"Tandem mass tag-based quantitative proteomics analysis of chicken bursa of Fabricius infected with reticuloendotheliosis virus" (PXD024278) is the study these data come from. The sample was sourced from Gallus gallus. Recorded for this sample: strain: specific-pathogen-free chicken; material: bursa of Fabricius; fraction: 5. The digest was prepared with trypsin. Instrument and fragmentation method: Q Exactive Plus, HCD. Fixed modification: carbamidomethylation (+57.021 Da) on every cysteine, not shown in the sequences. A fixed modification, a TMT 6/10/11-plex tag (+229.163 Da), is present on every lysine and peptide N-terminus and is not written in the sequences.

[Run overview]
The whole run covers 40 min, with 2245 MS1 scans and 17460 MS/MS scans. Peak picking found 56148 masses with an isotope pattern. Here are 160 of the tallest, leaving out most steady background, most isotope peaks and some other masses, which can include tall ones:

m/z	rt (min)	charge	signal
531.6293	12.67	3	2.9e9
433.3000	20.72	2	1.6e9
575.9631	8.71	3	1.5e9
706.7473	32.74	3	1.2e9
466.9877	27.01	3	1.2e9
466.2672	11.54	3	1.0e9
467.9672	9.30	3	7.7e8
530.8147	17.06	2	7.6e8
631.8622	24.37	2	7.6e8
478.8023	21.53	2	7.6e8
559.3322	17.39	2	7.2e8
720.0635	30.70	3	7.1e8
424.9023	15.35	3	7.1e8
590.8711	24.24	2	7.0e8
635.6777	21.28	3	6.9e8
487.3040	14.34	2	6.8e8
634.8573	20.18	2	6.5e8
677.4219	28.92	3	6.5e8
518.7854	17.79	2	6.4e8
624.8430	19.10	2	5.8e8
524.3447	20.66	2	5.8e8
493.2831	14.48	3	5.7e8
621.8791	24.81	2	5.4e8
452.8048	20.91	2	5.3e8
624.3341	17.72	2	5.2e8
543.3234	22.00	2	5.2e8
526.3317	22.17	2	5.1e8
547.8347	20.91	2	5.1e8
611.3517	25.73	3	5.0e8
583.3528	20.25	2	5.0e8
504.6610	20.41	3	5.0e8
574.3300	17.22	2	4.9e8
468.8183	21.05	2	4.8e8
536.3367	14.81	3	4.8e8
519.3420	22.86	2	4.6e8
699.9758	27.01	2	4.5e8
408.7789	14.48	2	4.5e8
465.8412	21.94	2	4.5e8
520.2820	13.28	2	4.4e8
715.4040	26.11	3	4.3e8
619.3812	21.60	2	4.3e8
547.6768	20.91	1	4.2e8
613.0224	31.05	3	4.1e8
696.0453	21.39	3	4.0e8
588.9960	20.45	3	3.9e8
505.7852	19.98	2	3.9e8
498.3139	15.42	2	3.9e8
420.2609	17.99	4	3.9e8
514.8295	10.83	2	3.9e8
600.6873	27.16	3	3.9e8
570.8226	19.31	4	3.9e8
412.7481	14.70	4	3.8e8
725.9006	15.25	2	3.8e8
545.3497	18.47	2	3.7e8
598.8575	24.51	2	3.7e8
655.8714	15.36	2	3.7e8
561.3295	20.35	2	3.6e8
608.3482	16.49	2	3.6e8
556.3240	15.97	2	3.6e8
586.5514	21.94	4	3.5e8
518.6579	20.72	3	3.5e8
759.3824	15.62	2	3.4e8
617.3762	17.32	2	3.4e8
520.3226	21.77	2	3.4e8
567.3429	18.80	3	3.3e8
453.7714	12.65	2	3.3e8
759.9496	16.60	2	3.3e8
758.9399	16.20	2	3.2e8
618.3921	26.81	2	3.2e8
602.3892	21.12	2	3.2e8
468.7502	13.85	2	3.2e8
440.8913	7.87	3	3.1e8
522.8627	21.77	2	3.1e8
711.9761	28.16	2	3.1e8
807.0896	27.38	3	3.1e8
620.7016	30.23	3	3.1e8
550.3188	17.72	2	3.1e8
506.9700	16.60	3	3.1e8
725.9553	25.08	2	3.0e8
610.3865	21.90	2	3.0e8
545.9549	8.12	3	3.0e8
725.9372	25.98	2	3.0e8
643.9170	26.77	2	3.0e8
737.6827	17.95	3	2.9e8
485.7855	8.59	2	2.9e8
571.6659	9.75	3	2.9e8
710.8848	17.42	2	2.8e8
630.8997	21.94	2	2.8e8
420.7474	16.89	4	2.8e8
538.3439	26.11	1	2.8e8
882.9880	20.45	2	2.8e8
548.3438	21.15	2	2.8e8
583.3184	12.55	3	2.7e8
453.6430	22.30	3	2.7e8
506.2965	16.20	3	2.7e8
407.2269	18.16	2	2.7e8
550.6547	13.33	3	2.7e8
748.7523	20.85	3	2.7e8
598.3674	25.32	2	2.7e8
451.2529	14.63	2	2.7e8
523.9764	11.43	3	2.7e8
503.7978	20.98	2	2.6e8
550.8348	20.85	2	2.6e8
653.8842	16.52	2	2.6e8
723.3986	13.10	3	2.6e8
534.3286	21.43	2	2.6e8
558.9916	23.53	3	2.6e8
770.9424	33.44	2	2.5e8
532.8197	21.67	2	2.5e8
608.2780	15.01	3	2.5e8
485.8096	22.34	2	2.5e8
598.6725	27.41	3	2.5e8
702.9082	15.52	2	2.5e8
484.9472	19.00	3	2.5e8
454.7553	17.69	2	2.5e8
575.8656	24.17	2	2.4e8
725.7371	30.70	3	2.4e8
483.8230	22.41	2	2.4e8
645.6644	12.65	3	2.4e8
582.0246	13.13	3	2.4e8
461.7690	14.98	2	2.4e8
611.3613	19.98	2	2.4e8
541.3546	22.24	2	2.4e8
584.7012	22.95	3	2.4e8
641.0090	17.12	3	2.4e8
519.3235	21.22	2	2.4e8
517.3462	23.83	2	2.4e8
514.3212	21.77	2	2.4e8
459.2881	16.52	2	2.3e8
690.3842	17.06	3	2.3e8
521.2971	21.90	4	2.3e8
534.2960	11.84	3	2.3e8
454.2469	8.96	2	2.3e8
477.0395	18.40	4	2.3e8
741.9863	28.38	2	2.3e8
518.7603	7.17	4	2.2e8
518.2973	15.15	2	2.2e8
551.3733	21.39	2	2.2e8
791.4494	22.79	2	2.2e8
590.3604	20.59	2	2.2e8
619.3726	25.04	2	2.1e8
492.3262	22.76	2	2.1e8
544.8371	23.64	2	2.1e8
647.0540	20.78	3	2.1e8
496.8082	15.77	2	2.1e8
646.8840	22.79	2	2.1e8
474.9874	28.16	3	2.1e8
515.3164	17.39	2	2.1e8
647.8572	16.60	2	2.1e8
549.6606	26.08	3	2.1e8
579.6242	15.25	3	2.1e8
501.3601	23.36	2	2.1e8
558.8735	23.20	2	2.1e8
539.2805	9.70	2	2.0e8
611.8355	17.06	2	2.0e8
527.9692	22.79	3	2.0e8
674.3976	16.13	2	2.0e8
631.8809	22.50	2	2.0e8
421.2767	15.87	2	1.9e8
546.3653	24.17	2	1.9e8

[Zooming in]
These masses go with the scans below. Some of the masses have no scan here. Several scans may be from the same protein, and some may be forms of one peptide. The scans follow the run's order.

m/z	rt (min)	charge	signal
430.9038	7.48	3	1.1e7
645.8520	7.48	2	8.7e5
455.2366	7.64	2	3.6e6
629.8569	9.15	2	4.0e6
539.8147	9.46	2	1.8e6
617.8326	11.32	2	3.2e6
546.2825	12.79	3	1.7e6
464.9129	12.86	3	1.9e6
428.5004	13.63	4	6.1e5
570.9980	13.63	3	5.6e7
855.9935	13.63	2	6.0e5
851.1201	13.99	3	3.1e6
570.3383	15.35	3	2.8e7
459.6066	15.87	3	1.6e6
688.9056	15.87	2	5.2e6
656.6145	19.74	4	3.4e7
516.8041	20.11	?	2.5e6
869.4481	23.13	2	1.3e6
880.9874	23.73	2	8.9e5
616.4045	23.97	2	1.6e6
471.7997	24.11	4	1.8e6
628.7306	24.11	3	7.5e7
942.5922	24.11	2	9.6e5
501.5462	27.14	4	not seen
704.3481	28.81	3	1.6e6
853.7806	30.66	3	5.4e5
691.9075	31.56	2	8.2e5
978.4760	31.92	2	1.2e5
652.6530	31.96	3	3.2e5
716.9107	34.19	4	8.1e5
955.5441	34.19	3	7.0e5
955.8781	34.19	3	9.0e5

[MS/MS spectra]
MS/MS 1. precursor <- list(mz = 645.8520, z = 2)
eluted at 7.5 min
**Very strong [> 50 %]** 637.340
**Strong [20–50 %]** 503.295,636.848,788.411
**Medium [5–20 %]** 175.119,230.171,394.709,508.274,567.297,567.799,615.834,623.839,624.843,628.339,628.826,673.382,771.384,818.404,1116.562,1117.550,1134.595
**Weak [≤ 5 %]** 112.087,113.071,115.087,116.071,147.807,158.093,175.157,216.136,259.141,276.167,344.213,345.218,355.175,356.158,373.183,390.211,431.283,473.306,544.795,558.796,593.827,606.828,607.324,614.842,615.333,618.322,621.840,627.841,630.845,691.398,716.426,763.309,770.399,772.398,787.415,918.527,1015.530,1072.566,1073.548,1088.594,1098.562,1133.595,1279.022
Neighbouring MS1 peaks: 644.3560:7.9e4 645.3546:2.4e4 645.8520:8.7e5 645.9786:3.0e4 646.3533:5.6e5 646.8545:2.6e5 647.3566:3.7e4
Suggested sequence: SRAEDLNTR (high)
From: Transmembrane p24 trafficking protein 7 (TMED7, A0A8V0Y5T8)
What each peak is:
175.119 y1
276.167 y2
390.211 y3
503.295 y4
618.322 y5
818.404 y7
473.306 b2
673.382 b4
788.411 b5
394.709 b5^2
1015.530 b7
508.274 b7^2
558.796 b8^2
158.093 y1-NH3
259.141 y2-NH3
373.183 y3-NH3
770.399 b5-H2O
771.384 b5-NH3
636.848 prec-H2O^2
637.340 prec-NH3^2
112.087 imm R-NH3
230.171 whole tag

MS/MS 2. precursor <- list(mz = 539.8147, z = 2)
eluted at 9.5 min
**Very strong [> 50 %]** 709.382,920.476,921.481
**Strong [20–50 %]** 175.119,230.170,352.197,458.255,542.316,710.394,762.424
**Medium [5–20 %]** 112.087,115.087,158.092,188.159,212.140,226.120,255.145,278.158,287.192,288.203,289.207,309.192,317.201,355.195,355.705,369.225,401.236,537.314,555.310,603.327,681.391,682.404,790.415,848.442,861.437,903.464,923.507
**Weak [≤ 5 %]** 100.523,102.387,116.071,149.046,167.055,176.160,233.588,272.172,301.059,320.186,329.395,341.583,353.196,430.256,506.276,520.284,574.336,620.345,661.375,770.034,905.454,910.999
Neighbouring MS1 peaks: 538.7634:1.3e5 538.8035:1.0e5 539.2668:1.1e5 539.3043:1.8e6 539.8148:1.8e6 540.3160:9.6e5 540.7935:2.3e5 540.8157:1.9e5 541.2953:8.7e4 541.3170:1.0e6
Suggested sequence: SPQPAPPR (medium)
From: PPM-type phosphatase domain-containing protein (RCJMB04_2e20, Q5ZME9), if the peptide is right
What each peak is:
175.119 y1
272.172 y2
369.225 y3
537.314 y5
762.424 y7
317.201 b1
542.316 b3
710.394 b5
158.092 y1-NH3
255.145 y2-NH3
352.197 y3-NH3
520.284 y5-NH3
790.415 b6-NH3
289.207 a1
682.404 a5
112.087 imm R-NH3
230.170 whole tag

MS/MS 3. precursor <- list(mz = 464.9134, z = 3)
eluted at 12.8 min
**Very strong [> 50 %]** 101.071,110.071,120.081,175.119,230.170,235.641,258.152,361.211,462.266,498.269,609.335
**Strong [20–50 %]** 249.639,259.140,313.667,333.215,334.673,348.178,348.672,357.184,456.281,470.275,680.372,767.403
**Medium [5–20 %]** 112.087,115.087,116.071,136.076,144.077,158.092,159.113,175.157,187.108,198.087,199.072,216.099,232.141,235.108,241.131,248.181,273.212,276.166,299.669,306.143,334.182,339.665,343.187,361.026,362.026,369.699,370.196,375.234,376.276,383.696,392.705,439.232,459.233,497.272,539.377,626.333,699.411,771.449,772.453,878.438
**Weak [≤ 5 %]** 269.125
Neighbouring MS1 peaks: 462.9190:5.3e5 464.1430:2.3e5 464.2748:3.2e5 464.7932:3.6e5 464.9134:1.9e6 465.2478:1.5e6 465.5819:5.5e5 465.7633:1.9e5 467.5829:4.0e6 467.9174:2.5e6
Suggested sequence: MHQSAFSVTR (high)
From: Complement C1q C chain (C1QC, A0A8V0YYN1)
What each peak is:
175.119 y1
276.166 y2
375.234 y3
462.266 y4
609.335 y5
680.372 y6
767.403 y7
361.211 b1
498.269 b2
249.639 b2^2
626.333 b3
313.667 b3^2
357.184 b4^2
392.705 b5^2
158.092 y1-NH3
259.140 y2-NH3
878.438 y8-NH3
439.232 y8-H2O^2
348.178 b4-H2O^2
348.672 b4-NH3^2
383.696 b5-H2O^2
333.215 a1
470.275 a2
459.233 prec-NH3^3
159.113 internal-SV-CO
187.108 internal-SV
198.087 internal-QS-H2O
216.099 internal-QS
235.108 internal-FS
306.143 internal-SAF
101.071 imm Q
110.071 imm H
112.087 imm R-NH3
120.081 imm F
230.170 whole tag

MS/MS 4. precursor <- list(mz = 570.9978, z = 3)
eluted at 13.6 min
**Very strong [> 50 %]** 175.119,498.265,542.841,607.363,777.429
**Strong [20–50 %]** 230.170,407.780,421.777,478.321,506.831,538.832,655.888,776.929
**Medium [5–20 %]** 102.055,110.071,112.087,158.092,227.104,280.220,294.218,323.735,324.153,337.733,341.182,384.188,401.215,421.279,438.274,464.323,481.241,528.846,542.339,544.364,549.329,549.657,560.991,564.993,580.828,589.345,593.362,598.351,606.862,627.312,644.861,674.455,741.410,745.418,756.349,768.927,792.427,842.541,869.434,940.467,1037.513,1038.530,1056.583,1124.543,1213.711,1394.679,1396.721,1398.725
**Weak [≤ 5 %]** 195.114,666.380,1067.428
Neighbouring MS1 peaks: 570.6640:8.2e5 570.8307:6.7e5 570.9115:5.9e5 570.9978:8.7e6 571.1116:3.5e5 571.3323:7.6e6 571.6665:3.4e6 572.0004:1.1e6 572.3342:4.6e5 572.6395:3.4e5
Suggested sequence: KSPALEEPPER (high)
From: Regulator of chromosome condensation (RCC1, A0A8V0Z0C9)
What each peak is:
175.119 y1
401.215 y3
498.265 y4
627.312 y5
756.349 y6
869.434 y7
940.467 y8
1037.513 y9
1124.543 y10
294.218 b1^2
674.455 b2
337.733 b2^2
842.541 b4
421.777 b4^2
478.321 b5^2
542.841 b6^2
1213.711 b7
607.363 b7^2
655.888 b8^2
768.927 b10^2
158.092 y1-NH3
384.188 y3-NH3
481.241 y4-NH3
598.351 b7-H2O^2
564.993 prec-H2O^3
195.114 internal-PP
227.104 internal-EP
324.153 internal-EPP
102.055 imm E
112.087 imm R-NH3
230.170 whole tag

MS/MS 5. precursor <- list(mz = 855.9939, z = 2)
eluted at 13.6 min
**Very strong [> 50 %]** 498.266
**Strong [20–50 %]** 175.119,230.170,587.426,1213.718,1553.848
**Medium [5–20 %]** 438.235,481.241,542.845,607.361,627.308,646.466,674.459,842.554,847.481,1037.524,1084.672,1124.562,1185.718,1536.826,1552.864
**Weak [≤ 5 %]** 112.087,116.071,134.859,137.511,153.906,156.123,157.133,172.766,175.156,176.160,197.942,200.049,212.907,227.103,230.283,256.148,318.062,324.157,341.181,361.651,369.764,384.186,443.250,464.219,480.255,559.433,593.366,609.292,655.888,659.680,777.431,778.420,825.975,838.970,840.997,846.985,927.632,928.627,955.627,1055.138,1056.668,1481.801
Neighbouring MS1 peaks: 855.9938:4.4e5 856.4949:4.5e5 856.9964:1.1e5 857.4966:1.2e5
The same neutral mass as scan 4, at another charge and at about the same time. Shared peaks include that scan's b7, b7^2, b8^2, y1, y4, y5, y9 and y10.
Suggested sequence: KSPALEEPPER (high)
From: Regulator of chromosome condensation (RCC1, A0A8V0Z0C9)
What each peak is:
175.119 y1
498.266 y4
627.308 y5
1037.524 y9
1124.562 y10
587.426 b1
674.459 b2
842.554 b4
955.627 b5
1084.672 b6
542.845 b6^2
1213.718 b7
607.361 b7^2
655.888 b8^2
384.186 y3-NH3
480.255 y4-H2O
481.241 y4-NH3
609.292 y5-H2O
559.433 a1
646.466 a2
927.632 a5
1185.718 a7
846.985 prec-H2O^2
847.481 prec-NH3^2
227.103 internal-EP
324.157 internal-EPP
112.087 imm R-NH3
230.170 whole tag

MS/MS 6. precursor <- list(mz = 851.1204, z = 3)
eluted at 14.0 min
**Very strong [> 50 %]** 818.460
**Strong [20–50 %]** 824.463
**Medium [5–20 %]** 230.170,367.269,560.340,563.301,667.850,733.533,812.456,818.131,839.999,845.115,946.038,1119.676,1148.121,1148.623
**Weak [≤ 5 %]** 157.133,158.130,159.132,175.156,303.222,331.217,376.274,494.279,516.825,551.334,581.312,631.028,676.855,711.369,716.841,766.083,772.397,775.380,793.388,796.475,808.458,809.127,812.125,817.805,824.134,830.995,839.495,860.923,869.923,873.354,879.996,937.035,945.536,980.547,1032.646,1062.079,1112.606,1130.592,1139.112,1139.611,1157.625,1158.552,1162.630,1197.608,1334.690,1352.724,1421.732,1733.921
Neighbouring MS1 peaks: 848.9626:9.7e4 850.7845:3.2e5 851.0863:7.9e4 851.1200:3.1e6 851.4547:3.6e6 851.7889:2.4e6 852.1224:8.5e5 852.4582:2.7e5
Suggested sequence: no confident match

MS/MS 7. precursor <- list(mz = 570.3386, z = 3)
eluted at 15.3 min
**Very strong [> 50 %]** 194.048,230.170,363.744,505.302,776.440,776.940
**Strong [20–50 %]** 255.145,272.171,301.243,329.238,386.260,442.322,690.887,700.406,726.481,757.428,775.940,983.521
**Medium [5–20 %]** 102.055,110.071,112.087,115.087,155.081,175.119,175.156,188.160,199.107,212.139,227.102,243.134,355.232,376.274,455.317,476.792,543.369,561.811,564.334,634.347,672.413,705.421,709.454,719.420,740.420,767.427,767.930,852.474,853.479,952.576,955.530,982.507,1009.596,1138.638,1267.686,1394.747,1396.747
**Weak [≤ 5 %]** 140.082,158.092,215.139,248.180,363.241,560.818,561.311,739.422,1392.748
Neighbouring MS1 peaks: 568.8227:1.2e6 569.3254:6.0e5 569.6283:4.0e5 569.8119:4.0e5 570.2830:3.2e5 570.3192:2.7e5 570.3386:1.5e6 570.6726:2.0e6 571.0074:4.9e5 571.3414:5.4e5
Suggested sequence: VIEEGPEPKPR (high)
From: RNA helicase aquarius (AQR, A0A8V0XHD1)
What each peak is:
175.119 y1
272.171 y2
726.481 y4
363.744 y4^2
952.576 y6
476.792 y6^2
1009.596 y7
505.302 y7^2
1138.638 y8
1267.686 y9
634.347 y9^2
690.887 y10^2
329.238 b1
442.322 b2
700.406 b4
757.428 b5
983.521 b7
719.420 b9^2
158.092 y1-NH3
255.145 y2-NH3
709.454 y4-NH3
355.232 y4-NH3^2
560.818 y8-H2O^2
561.311 y8-NH3^2
739.422 b5-H2O
301.243 a1
543.369 a3
672.413 a4
955.530 a7
564.334 prec-H2O^3
155.081 internal-GP
199.107 internal-PE-CO
215.139 internal-IE-CO
227.102 internal-PE
243.134 internal-IE
455.317 internal-PK
102.055 imm E
112.087 imm R-NH3
230.170 whole tag
561.811 y8-NH3^2 M+1

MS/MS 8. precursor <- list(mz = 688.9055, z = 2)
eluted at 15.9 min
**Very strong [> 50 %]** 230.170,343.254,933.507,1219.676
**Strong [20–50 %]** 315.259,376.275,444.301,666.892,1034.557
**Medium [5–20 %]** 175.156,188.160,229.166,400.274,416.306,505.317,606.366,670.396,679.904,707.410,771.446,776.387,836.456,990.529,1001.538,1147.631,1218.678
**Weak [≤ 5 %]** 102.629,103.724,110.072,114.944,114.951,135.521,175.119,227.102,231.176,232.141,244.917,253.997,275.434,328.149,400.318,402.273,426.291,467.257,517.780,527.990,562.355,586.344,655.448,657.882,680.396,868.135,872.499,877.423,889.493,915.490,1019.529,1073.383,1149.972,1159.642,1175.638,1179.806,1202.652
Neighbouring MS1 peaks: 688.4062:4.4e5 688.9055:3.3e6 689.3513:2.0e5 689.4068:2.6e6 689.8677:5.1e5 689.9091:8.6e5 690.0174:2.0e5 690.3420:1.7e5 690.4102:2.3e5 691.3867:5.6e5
Suggested sequence: ITPETTEK (high)
From: Counting factor associated protein D (LOC100857883, A0A8V0YZ64)
What each peak is:
376.275 y1
505.317 y2
606.366 y3
707.410 y4
836.456 y5
933.507 y6
467.257 y6^2
1034.557 y7
517.780 y7^2
343.254 b1
444.301 b2
670.396 b4
771.446 b5
872.499 b6
1001.538 b7
915.490 y6-H2O
426.291 b2-H2O
315.259 a1
416.306 a2
679.904 prec-H2O^2
680.396 prec-NH3^2
227.102 internal-PE
328.149 internal-TPE
230.170 whole tag
231.176 whole tag M+1

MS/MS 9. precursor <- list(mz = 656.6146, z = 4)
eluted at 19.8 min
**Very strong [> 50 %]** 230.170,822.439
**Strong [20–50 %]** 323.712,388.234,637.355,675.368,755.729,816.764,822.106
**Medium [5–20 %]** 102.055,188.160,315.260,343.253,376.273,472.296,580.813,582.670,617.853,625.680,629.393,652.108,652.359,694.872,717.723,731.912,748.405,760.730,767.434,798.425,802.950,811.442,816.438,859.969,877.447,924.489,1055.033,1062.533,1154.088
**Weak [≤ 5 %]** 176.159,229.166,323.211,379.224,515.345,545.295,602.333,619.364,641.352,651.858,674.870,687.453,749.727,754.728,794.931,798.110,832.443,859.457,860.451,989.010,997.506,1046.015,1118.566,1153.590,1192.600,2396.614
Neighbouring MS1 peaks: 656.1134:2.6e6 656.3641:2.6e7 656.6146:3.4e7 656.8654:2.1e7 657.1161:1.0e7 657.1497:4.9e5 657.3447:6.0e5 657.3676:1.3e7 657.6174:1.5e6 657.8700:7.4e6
Suggested sequence: IEFEEKDIAANEENRK picked at isotope +1 (high)
From: SH3 domain-binding glutamic acid-rich-like protein 1 (SH3BGRL, A0A8V0Z2K4)
What each peak is:
376.273 y1
323.712 y3^2
388.234 y4^2
545.295 y7^2
580.813 y8^2
637.355 y9^2
694.872 y10^2
582.670 y11^3
625.680 y12^3
717.723 y14^3
760.730 y15^3
343.253 b1
472.296 b2
619.364 b3
748.405 b4
877.447 b5
617.853 b6^2
675.368 b7^2
731.912 b8^2
767.434 b9^2
802.950 b10^2
859.969 b11^2
924.489 b12^2
989.010 b13^2
749.727 b15^3
515.345 y2-NH3
629.393 y3-NH3
379.224 y4-H2O^2
315.260 a1
651.858 prec-H2O^4
652.108 prec-NH3^4
602.333 internal-EKD
102.055 imm E
230.170 whole tag
652.359 prec-NH3^4 M+1

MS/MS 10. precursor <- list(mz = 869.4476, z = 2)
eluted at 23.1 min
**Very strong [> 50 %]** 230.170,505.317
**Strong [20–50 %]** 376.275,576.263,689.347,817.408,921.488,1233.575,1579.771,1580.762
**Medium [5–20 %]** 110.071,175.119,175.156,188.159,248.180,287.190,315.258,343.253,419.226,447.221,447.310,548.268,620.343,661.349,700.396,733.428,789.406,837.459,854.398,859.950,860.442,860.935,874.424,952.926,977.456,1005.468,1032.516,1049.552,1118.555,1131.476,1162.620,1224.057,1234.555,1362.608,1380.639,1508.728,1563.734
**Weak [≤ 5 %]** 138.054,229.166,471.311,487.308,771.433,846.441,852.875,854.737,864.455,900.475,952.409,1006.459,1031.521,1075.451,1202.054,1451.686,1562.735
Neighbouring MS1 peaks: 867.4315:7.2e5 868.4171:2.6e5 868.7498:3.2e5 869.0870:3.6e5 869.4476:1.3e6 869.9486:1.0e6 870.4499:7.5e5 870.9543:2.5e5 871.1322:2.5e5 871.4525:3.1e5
Suggested sequence: GCEIQGMLDEK (high)
From: RNA helicase aquarius (AQR, A0A8V0XHD1)
What each peak is:
376.275 y1
505.317 y2
620.343 y3
733.428 y4
864.455 y5
921.488 y6
1049.552 y7
1162.620 y8
1451.686 y10
287.190 b1
447.221 b2
576.263 b3
689.347 b4
817.408 b5
874.424 b6
1005.468 b7
1118.555 b8
1233.575 b9
1362.608 b10
487.308 y2-H2O
1031.521 y7-H2O
1032.516 y7-NH3
419.226 a2
548.268 a3
661.349 a4
789.406 a5
860.442 prec-H2O^2
860.935 prec-NH3^2
230.170 whole tag

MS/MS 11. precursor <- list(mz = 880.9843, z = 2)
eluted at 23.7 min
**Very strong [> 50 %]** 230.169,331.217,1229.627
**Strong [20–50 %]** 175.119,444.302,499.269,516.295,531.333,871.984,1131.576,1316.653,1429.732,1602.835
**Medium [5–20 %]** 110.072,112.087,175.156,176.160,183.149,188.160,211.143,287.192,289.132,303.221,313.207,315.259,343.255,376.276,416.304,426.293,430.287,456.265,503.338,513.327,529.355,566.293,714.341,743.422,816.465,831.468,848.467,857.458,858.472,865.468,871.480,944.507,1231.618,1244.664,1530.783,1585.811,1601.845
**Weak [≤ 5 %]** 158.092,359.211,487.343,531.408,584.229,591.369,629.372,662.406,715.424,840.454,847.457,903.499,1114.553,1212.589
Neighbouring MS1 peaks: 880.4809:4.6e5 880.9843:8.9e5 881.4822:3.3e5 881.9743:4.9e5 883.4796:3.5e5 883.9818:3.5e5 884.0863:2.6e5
Suggested sequence: TISPSTSNNIPLMR picked at isotope +1 (high)
From: Serine/threonine-protein kinase (PRKD3, E1C6T4)
What each peak is:
175.119 y1
516.295 y4
629.372 y5
743.422 y6
857.458 y7
944.507 y8
1229.627 y11
1316.653 y12
1429.732 y13
331.217 b1
444.302 b2
531.333 b3
715.424 b5
816.465 b6
903.499 b7
1131.576 b9
1244.664 b10
158.092 y1-NH3
289.132 y2-NH3
499.269 y4-NH3
1212.589 y11-NH3
426.293 b2-H2O
513.327 b3-H2O
1114.553 b9-NH3
303.221 a1
416.304 a2
503.338 a3
871.480 prec-H2O^2
183.149 internal-IP-CO
211.143 internal-IP
112.087 imm R-NH3
230.169 whole tag
871.984 prec-H2O^2 M+1

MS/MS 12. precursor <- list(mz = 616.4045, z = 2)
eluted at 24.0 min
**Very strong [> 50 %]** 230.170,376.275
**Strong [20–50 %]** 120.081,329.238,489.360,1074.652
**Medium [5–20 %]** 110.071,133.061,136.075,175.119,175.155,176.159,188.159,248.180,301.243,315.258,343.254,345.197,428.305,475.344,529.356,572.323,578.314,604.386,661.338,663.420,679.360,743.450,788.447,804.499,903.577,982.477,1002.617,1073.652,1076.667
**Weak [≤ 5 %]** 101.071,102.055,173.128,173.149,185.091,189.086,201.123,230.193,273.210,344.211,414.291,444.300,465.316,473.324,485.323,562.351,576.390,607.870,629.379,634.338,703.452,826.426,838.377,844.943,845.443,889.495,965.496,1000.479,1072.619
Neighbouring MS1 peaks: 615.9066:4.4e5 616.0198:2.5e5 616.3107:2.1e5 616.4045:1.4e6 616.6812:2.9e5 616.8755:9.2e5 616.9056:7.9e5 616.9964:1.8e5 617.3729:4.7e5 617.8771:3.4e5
Suggested sequence: VVTVDIK (high)
From: Protein sidekick-1 (SDK1, Q8AV58)
What each peak is:
376.275 y1
489.360 y2
604.386 y3
703.452 y4
804.499 y5
903.577 y6
329.238 b1
428.305 b2
529.356 b3
743.450 b5
301.243 a1
230.170 whole tag

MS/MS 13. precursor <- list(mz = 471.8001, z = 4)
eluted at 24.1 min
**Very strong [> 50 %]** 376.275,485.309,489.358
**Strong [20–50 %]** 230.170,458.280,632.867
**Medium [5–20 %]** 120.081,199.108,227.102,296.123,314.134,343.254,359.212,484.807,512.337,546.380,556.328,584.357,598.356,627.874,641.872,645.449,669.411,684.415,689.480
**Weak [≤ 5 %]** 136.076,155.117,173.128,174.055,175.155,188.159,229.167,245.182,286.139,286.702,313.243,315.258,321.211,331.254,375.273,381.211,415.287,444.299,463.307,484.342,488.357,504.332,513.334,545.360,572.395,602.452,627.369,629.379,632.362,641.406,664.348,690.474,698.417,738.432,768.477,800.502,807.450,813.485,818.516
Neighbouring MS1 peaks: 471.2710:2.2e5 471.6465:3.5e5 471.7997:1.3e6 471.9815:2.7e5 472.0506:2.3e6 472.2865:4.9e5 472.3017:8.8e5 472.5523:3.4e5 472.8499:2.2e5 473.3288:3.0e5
Suggested sequence: IDPGKPESILK (high)
From: LRP chaperone MESD (mesd, Q5ZKK4)
What each peak is:
376.275 y1
489.358 y2
245.182 y2^2
689.480 y4
818.516 y5
343.254 b1
458.280 b2
485.309 b5^2
598.356 b7^2
641.872 b8^2
698.417 b9^2
800.502 y5-H2O
632.867 b8-H2O^2
315.258 a1
199.108 internal-PE-CO
227.102 internal-PE
296.123 internal-PES-H2O
314.134 internal-PES
415.287 internal-GK
512.337 internal-PGK
584.357 internal-KPE
627.369 internal-DPGK
738.432 internal-PGKPE
230.170 whole tag

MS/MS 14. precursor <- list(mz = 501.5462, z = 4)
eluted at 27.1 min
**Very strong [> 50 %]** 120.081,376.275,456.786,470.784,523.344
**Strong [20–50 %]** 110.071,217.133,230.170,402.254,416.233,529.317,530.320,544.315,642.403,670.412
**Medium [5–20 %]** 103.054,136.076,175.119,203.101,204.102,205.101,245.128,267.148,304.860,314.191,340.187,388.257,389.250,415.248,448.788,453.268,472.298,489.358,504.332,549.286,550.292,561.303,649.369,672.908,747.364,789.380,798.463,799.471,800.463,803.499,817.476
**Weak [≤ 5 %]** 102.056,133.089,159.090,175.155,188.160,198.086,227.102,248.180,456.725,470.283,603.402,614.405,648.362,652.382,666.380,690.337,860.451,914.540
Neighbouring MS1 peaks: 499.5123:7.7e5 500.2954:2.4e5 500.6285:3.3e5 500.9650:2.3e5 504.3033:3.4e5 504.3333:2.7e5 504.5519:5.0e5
Suggested sequence: KSEHFPFFFK picked at isotope +2 (high)
From: RNA helicase aquarius (AQR, A0A8V0XHD1)
What each peak is:
376.275 y1
523.344 y2
670.412 y3
817.476 y4
914.540 y5
803.499 b3
402.254 b3^2
470.784 b4^2
314.191 b4^3
544.315 b5^2
666.380 b7^2
799.471 y4-H2O
800.463 y4-NH3
217.133 internal-FP-CO
245.128 internal-FP
102.056 imm E
110.071 imm H
120.081 imm F
230.170 whole tag

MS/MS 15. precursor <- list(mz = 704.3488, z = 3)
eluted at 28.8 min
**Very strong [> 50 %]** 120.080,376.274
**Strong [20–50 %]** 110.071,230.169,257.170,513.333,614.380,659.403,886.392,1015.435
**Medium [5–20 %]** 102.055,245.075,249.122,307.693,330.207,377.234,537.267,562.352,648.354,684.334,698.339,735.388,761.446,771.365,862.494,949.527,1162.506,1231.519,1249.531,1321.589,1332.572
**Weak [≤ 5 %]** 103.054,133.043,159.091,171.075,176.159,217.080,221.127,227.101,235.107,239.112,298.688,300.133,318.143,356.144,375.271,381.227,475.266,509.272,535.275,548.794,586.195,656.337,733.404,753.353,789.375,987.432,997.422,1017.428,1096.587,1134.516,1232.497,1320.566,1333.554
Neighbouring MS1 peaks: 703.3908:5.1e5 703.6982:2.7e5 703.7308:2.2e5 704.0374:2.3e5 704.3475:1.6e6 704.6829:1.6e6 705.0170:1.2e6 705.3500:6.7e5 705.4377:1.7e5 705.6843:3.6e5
Suggested sequence: FCFSN[+0.9840]EFSTFTHK (high)
From: Transmembrane p24 trafficking protein 7 (TMED7, A0A8V0Y5T8)
What each peak is:
376.274 y1
513.333 y2
257.170 y2^2
614.380 y3
307.693 y3^2
761.446 y4
381.227 y4^2
862.494 y5
949.527 y6
475.266 y6^2
1096.587 y7
377.234 b1
537.267 b2
684.334 b3
771.365 b4
886.392 b5
1015.435 b6
1162.506 b7
1249.531 b8
298.688 y3-H2O^2
753.353 b4-H2O
997.422 b6-H2O
1231.519 b8-H2O
1232.497 b8-NH3
1332.572 b9-H2O
1333.554 b9-NH3
509.272 a2
656.337 a3
698.339 prec-H2O^3
217.080 internal-N[+0.9840]E-CO
221.127 internal-TF-CO
235.107 internal-FS
239.112 internal-TH
245.075 internal-N[+0.9840]E
249.122 internal-TF
102.055 imm E
110.071 imm H
120.080 imm F
133.043 imm C(cam)
230.169 whole tag

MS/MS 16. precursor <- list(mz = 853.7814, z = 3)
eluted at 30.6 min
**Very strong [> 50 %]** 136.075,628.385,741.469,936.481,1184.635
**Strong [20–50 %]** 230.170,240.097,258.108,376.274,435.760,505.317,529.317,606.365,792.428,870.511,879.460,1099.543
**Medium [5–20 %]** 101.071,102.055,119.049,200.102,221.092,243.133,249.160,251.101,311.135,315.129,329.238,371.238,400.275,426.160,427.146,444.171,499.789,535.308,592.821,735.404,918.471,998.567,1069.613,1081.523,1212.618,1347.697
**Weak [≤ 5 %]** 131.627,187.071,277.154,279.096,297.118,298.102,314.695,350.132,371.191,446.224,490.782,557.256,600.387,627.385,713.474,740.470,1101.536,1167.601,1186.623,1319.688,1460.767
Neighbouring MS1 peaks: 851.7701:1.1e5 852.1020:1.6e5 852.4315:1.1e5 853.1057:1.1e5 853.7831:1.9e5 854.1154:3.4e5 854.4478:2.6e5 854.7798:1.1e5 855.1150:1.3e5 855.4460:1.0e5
Suggested sequence: VAEVIEQADYLYGSGETEK (high)
From: Regulator of microtubule dynamics protein 1 (RMDN1, A0A8V0YK88)
What each peak is:
376.274 y1
505.317 y2
606.365 y3
735.404 y4
792.428 y5
879.460 y6
936.481 y7
1099.543 y8
1212.618 y9
329.238 b1
400.275 b2
529.317 b3
628.385 b4
741.469 b5
870.511 b6
998.567 b7
1069.613 b8
1184.635 b9
1347.697 b10
1460.767 b11
918.471 y7-H2O
1167.601 b9-NH3
600.387 a4
713.474 a5
187.071 internal-AD
200.102 internal-QA
221.092 internal-YG
240.097 internal-EQ-H2O
243.133 internal-IE
249.160 internal-YL-CO
251.101 internal-DY-CO
258.108 internal-EQ
277.154 internal-YL
279.096 internal-DY
315.129 internal-QAD
350.132 internal-ADY
371.191 internal-IEQ
444.171 internal-EQAD
101.071 imm Q
102.055 imm E
136.075 imm Y
230.170 whole tag

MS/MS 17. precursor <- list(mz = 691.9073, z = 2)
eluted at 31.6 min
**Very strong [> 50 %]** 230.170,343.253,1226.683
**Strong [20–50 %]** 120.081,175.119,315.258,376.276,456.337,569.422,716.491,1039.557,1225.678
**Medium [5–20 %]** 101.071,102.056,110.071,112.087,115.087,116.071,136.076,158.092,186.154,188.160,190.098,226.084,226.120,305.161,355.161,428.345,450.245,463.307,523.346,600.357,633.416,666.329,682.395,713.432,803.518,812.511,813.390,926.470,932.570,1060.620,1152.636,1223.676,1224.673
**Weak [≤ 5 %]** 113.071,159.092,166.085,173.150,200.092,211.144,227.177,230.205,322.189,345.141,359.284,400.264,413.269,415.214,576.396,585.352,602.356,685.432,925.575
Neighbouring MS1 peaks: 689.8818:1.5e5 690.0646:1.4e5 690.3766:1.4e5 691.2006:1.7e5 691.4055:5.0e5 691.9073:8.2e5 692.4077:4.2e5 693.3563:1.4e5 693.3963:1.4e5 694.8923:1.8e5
Suggested sequence: IILFSEQFR picked at isotope +1 (high)
From: Calcium binding protein 39 like (CAB39L, A0A8V0XIE7)
What each peak is:
175.119 y1
322.189 y2
450.245 y3
666.329 y5
813.390 y6
926.470 y7
1039.557 y8
343.253 b1
456.337 b2
569.422 b3
716.491 b4
803.518 b5
932.570 b6
1060.620 b7
158.092 y1-NH3
305.161 y2-NH3
315.258 a1
428.345 a2
682.395 prec-H2O^2
227.177 internal-IL
345.141 internal-SEQ
101.071 imm Q
102.056 imm E
112.087 imm R-NH3
120.081 imm F
230.170 whole tag

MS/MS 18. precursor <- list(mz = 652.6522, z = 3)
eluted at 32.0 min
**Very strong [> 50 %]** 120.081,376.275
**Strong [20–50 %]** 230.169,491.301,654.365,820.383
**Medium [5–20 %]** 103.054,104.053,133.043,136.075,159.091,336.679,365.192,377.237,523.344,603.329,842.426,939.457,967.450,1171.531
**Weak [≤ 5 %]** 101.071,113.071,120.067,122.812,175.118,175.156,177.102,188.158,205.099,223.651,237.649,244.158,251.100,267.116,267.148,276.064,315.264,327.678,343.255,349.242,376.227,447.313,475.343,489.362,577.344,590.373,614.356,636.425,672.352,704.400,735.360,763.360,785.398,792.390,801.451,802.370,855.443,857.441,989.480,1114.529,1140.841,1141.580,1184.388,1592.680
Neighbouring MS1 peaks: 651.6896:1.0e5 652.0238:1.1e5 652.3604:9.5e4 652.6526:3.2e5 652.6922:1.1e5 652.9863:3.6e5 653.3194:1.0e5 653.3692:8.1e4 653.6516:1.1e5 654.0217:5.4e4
Suggested sequence: FPECGFFGMYDK (high)
From: Serine/threonine-protein kinase (PRKD3, E1C6T4)
What each peak is:
376.275 y1
491.301 y2
654.365 y3
785.398 y4
842.426 y5
989.480 y6
377.237 b1
603.329 b3
763.360 b4
820.383 b5
967.450 b6
1114.529 b7
1171.531 b8
802.370 b5-H2O
349.242 a1
792.390 a5
939.457 a6
104.053 imm M
120.081 imm F
133.043 imm C(cam)
136.075 imm Y
230.169 whole tag

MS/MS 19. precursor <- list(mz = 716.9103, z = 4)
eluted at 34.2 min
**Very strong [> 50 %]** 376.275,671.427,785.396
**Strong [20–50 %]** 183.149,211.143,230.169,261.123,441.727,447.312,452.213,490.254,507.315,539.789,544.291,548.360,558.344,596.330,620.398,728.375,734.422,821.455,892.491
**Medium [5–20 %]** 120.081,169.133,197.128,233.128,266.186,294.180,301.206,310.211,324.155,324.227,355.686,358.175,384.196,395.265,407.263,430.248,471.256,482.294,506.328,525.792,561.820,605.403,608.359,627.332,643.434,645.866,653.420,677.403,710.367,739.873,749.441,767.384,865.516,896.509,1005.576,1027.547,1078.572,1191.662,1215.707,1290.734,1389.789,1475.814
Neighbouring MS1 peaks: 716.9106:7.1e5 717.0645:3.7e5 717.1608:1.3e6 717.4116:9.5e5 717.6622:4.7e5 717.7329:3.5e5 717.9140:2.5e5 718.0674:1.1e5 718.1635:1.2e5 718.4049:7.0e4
Suggested sequence: AENPSGPPVLVVPYPILASGETAK (high)
From: Zinc finger protein 362 (ZNF362, A0A8V0Z2Z9)
What each peak is:
376.275 y1
447.312 y2
548.360 y3
677.403 y4
734.422 y5
821.455 y6
892.491 y7
1005.576 y8
1215.707 y10
608.359 y10^2
1475.814 y12
301.206 b1
430.248 b2
544.291 b3
728.375 b5
785.396 b6
1078.572 b9
1191.662 b10
1389.789 b12
710.367 b5-H2O
767.384 b6-H2O
169.133 internal-PV-CO
183.149 internal-PI-CO
197.128 internal-PV
211.143 internal-PI
233.128 internal-PY-CO
261.123 internal-PY
294.180 internal-PPV
310.211 internal-PVL
324.227 internal-PIL
358.175 internal-PYP
395.265 internal-PILA
407.263 internal-PPVL
471.256 internal-PYPI
482.294 internal-PILAS
506.328 internal-PPVLV
605.403 internal-PPVLVV
230.169 whole tag
Apparently also in the isolation window: AVASLPPEQMFELMK (3+, m/z 717.06): y2 507.315, b4 558.344, y3 620.398, b5 671.427, y4 749.441, y5 896.509, y6 1027.547

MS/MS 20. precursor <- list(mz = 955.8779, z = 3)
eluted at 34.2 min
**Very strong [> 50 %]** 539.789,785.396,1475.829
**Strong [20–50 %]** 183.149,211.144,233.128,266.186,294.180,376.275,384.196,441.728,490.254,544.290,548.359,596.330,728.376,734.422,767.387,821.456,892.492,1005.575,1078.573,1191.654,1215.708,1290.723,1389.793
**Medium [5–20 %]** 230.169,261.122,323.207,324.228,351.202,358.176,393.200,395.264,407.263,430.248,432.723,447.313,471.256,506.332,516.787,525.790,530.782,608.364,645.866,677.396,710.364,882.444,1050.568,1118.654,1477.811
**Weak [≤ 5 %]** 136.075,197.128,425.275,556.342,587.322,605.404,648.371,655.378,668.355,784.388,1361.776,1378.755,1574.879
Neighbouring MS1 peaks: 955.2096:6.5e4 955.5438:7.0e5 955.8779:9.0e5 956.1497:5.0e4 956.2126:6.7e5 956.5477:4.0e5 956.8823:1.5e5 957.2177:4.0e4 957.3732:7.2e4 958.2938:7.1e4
Suggested sequence: AENPSGPPVLVVPYPILASGETAK picked at isotope +1 (high)
From: Zinc finger protein 362 (ZNF362, A0A8V0Z2Z9)
What each peak is:
376.275 y1
447.313 y2
548.359 y3
677.396 y4
734.422 y5
821.456 y6
892.492 y7
1005.575 y8
1118.654 y9
1215.708 y10
608.364 y10^2
1475.829 y12
1574.879 y13
430.248 b2
544.290 b3
728.376 b5
785.396 b6
882.444 b7
1078.573 b9
1191.654 b10
1290.723 b11
1389.793 b12
710.364 b5-H2O
767.387 b6-H2O
183.149 internal-PI-CO
197.128 internal-PV
211.144 internal-PI
233.128 internal-PY-CO
261.122 internal-PY
294.180 internal-PPV
324.228 internal-PIL
351.202 internal-GPPV
358.176 internal-PYP
395.264 internal-PILA
407.263 internal-PPVL
471.256 internal-PYPI
506.332 internal-PPVLV
605.404 internal-PPVLVV
655.378 internal-PYPILA
136.075 imm Y
230.169 whole tag

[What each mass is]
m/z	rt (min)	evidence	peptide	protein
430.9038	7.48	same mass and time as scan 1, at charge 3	SRAEDLNTR	TMED7
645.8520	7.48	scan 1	SRAEDLNTR	TMED7
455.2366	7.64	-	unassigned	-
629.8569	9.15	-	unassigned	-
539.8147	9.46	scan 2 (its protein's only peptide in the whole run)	SPQPAPPR (uncertain)	PPM-type phosphatase domain-containing protein (Q5ZME9), if the peptide is right (rests on one peptide)
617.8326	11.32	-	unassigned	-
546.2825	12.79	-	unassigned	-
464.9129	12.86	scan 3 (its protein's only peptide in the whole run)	MHQSAFSVTR	C1QC (rests on one peptide)
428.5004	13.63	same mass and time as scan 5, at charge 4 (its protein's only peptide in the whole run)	KSPALEEPPER	RCC1 (rests on one peptide)
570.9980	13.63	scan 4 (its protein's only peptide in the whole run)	KSPALEEPPER	RCC1 (rests on one peptide)
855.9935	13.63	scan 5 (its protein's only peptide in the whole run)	KSPALEEPPER	RCC1 (rests on one peptide)
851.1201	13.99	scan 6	unassigned	-
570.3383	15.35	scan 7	VIEEGPEPKPR	AQR
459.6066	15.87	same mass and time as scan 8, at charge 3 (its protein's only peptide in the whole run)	ITPETTEK	Counting factor associated protein D (A0A8V0YZ64) (rests on one peptide)
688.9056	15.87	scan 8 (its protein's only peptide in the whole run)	ITPETTEK	Counting factor associated protein D (A0A8V0YZ64) (rests on one peptide)
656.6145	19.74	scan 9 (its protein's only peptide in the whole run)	IEFEEKDIAANEENRK picked at isotope +1	SH3BGRL (rests on one peptide)
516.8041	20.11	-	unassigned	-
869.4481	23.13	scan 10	GCEIQGMLDEK	AQR
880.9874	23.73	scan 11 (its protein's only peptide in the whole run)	TISPSTSNNIPLMR picked at isotope +1	PRKD3 (rests on one peptide)
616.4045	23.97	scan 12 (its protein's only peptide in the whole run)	VVTVDIK	SDK1 (rests on one peptide)
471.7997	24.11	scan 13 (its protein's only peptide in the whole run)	IDPGKPESILK	mesd (rests on one peptide)
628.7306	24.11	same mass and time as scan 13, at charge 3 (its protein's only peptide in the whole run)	IDPGKPESILK	mesd (rests on one peptide)
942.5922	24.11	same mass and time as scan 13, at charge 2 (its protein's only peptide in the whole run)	IDPGKPESILK	mesd (rests on one peptide)
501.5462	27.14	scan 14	KSEHFPFFFK picked at isotope +2	AQR
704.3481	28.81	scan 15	FCFSN[+0.9840]EFSTFTHK	TMED7
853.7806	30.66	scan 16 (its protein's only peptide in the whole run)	VAEVIEQADYLYGSGETEK	RMDN1 (rests on one peptide)
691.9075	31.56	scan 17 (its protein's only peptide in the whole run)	IILFSEQFR picked at isotope +1	CAB39L (rests on one peptide)
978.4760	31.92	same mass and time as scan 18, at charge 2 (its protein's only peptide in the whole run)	FPECGFFGMYDK	PRKD3 (rests on one peptide)
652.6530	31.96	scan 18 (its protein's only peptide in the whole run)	FPECGFFGMYDK	PRKD3 (rests on one peptide)
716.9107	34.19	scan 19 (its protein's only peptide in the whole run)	AENPSGPPVLVVPYPILASGETAK	ZNF362 (rests on one peptide)
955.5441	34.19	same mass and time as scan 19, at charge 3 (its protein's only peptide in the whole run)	AENPSGPPVLVVPYPILASGETAK	ZNF362 (rests on one peptide)
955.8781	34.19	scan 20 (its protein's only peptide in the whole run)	AENPSGPPVLVVPYPILASGETAK picked at isotope +1	ZNF362 (rests on one peptide)

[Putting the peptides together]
- Scans 1 and 15: 2 peptides of Transmembrane p24 trafficking protein 7 (TMED7, A0A8V0Y5T8). These scans cover residues 242-254 and 311-319 of its 358 residues.
- Scans 7, 10 and 14: 3 peptides of RNA helicase aquarius (AQR, A0A8V0XHD1). These scans cover residues 168-177, 647-657 and 660-670 of its 1513 residues.
- Scans 11 and 18: 2 peptides of Serine/threonine-protein kinase (PRKD3, E1C6T4). These scans cover residues 98-109 and 389-402 of its 890 residues.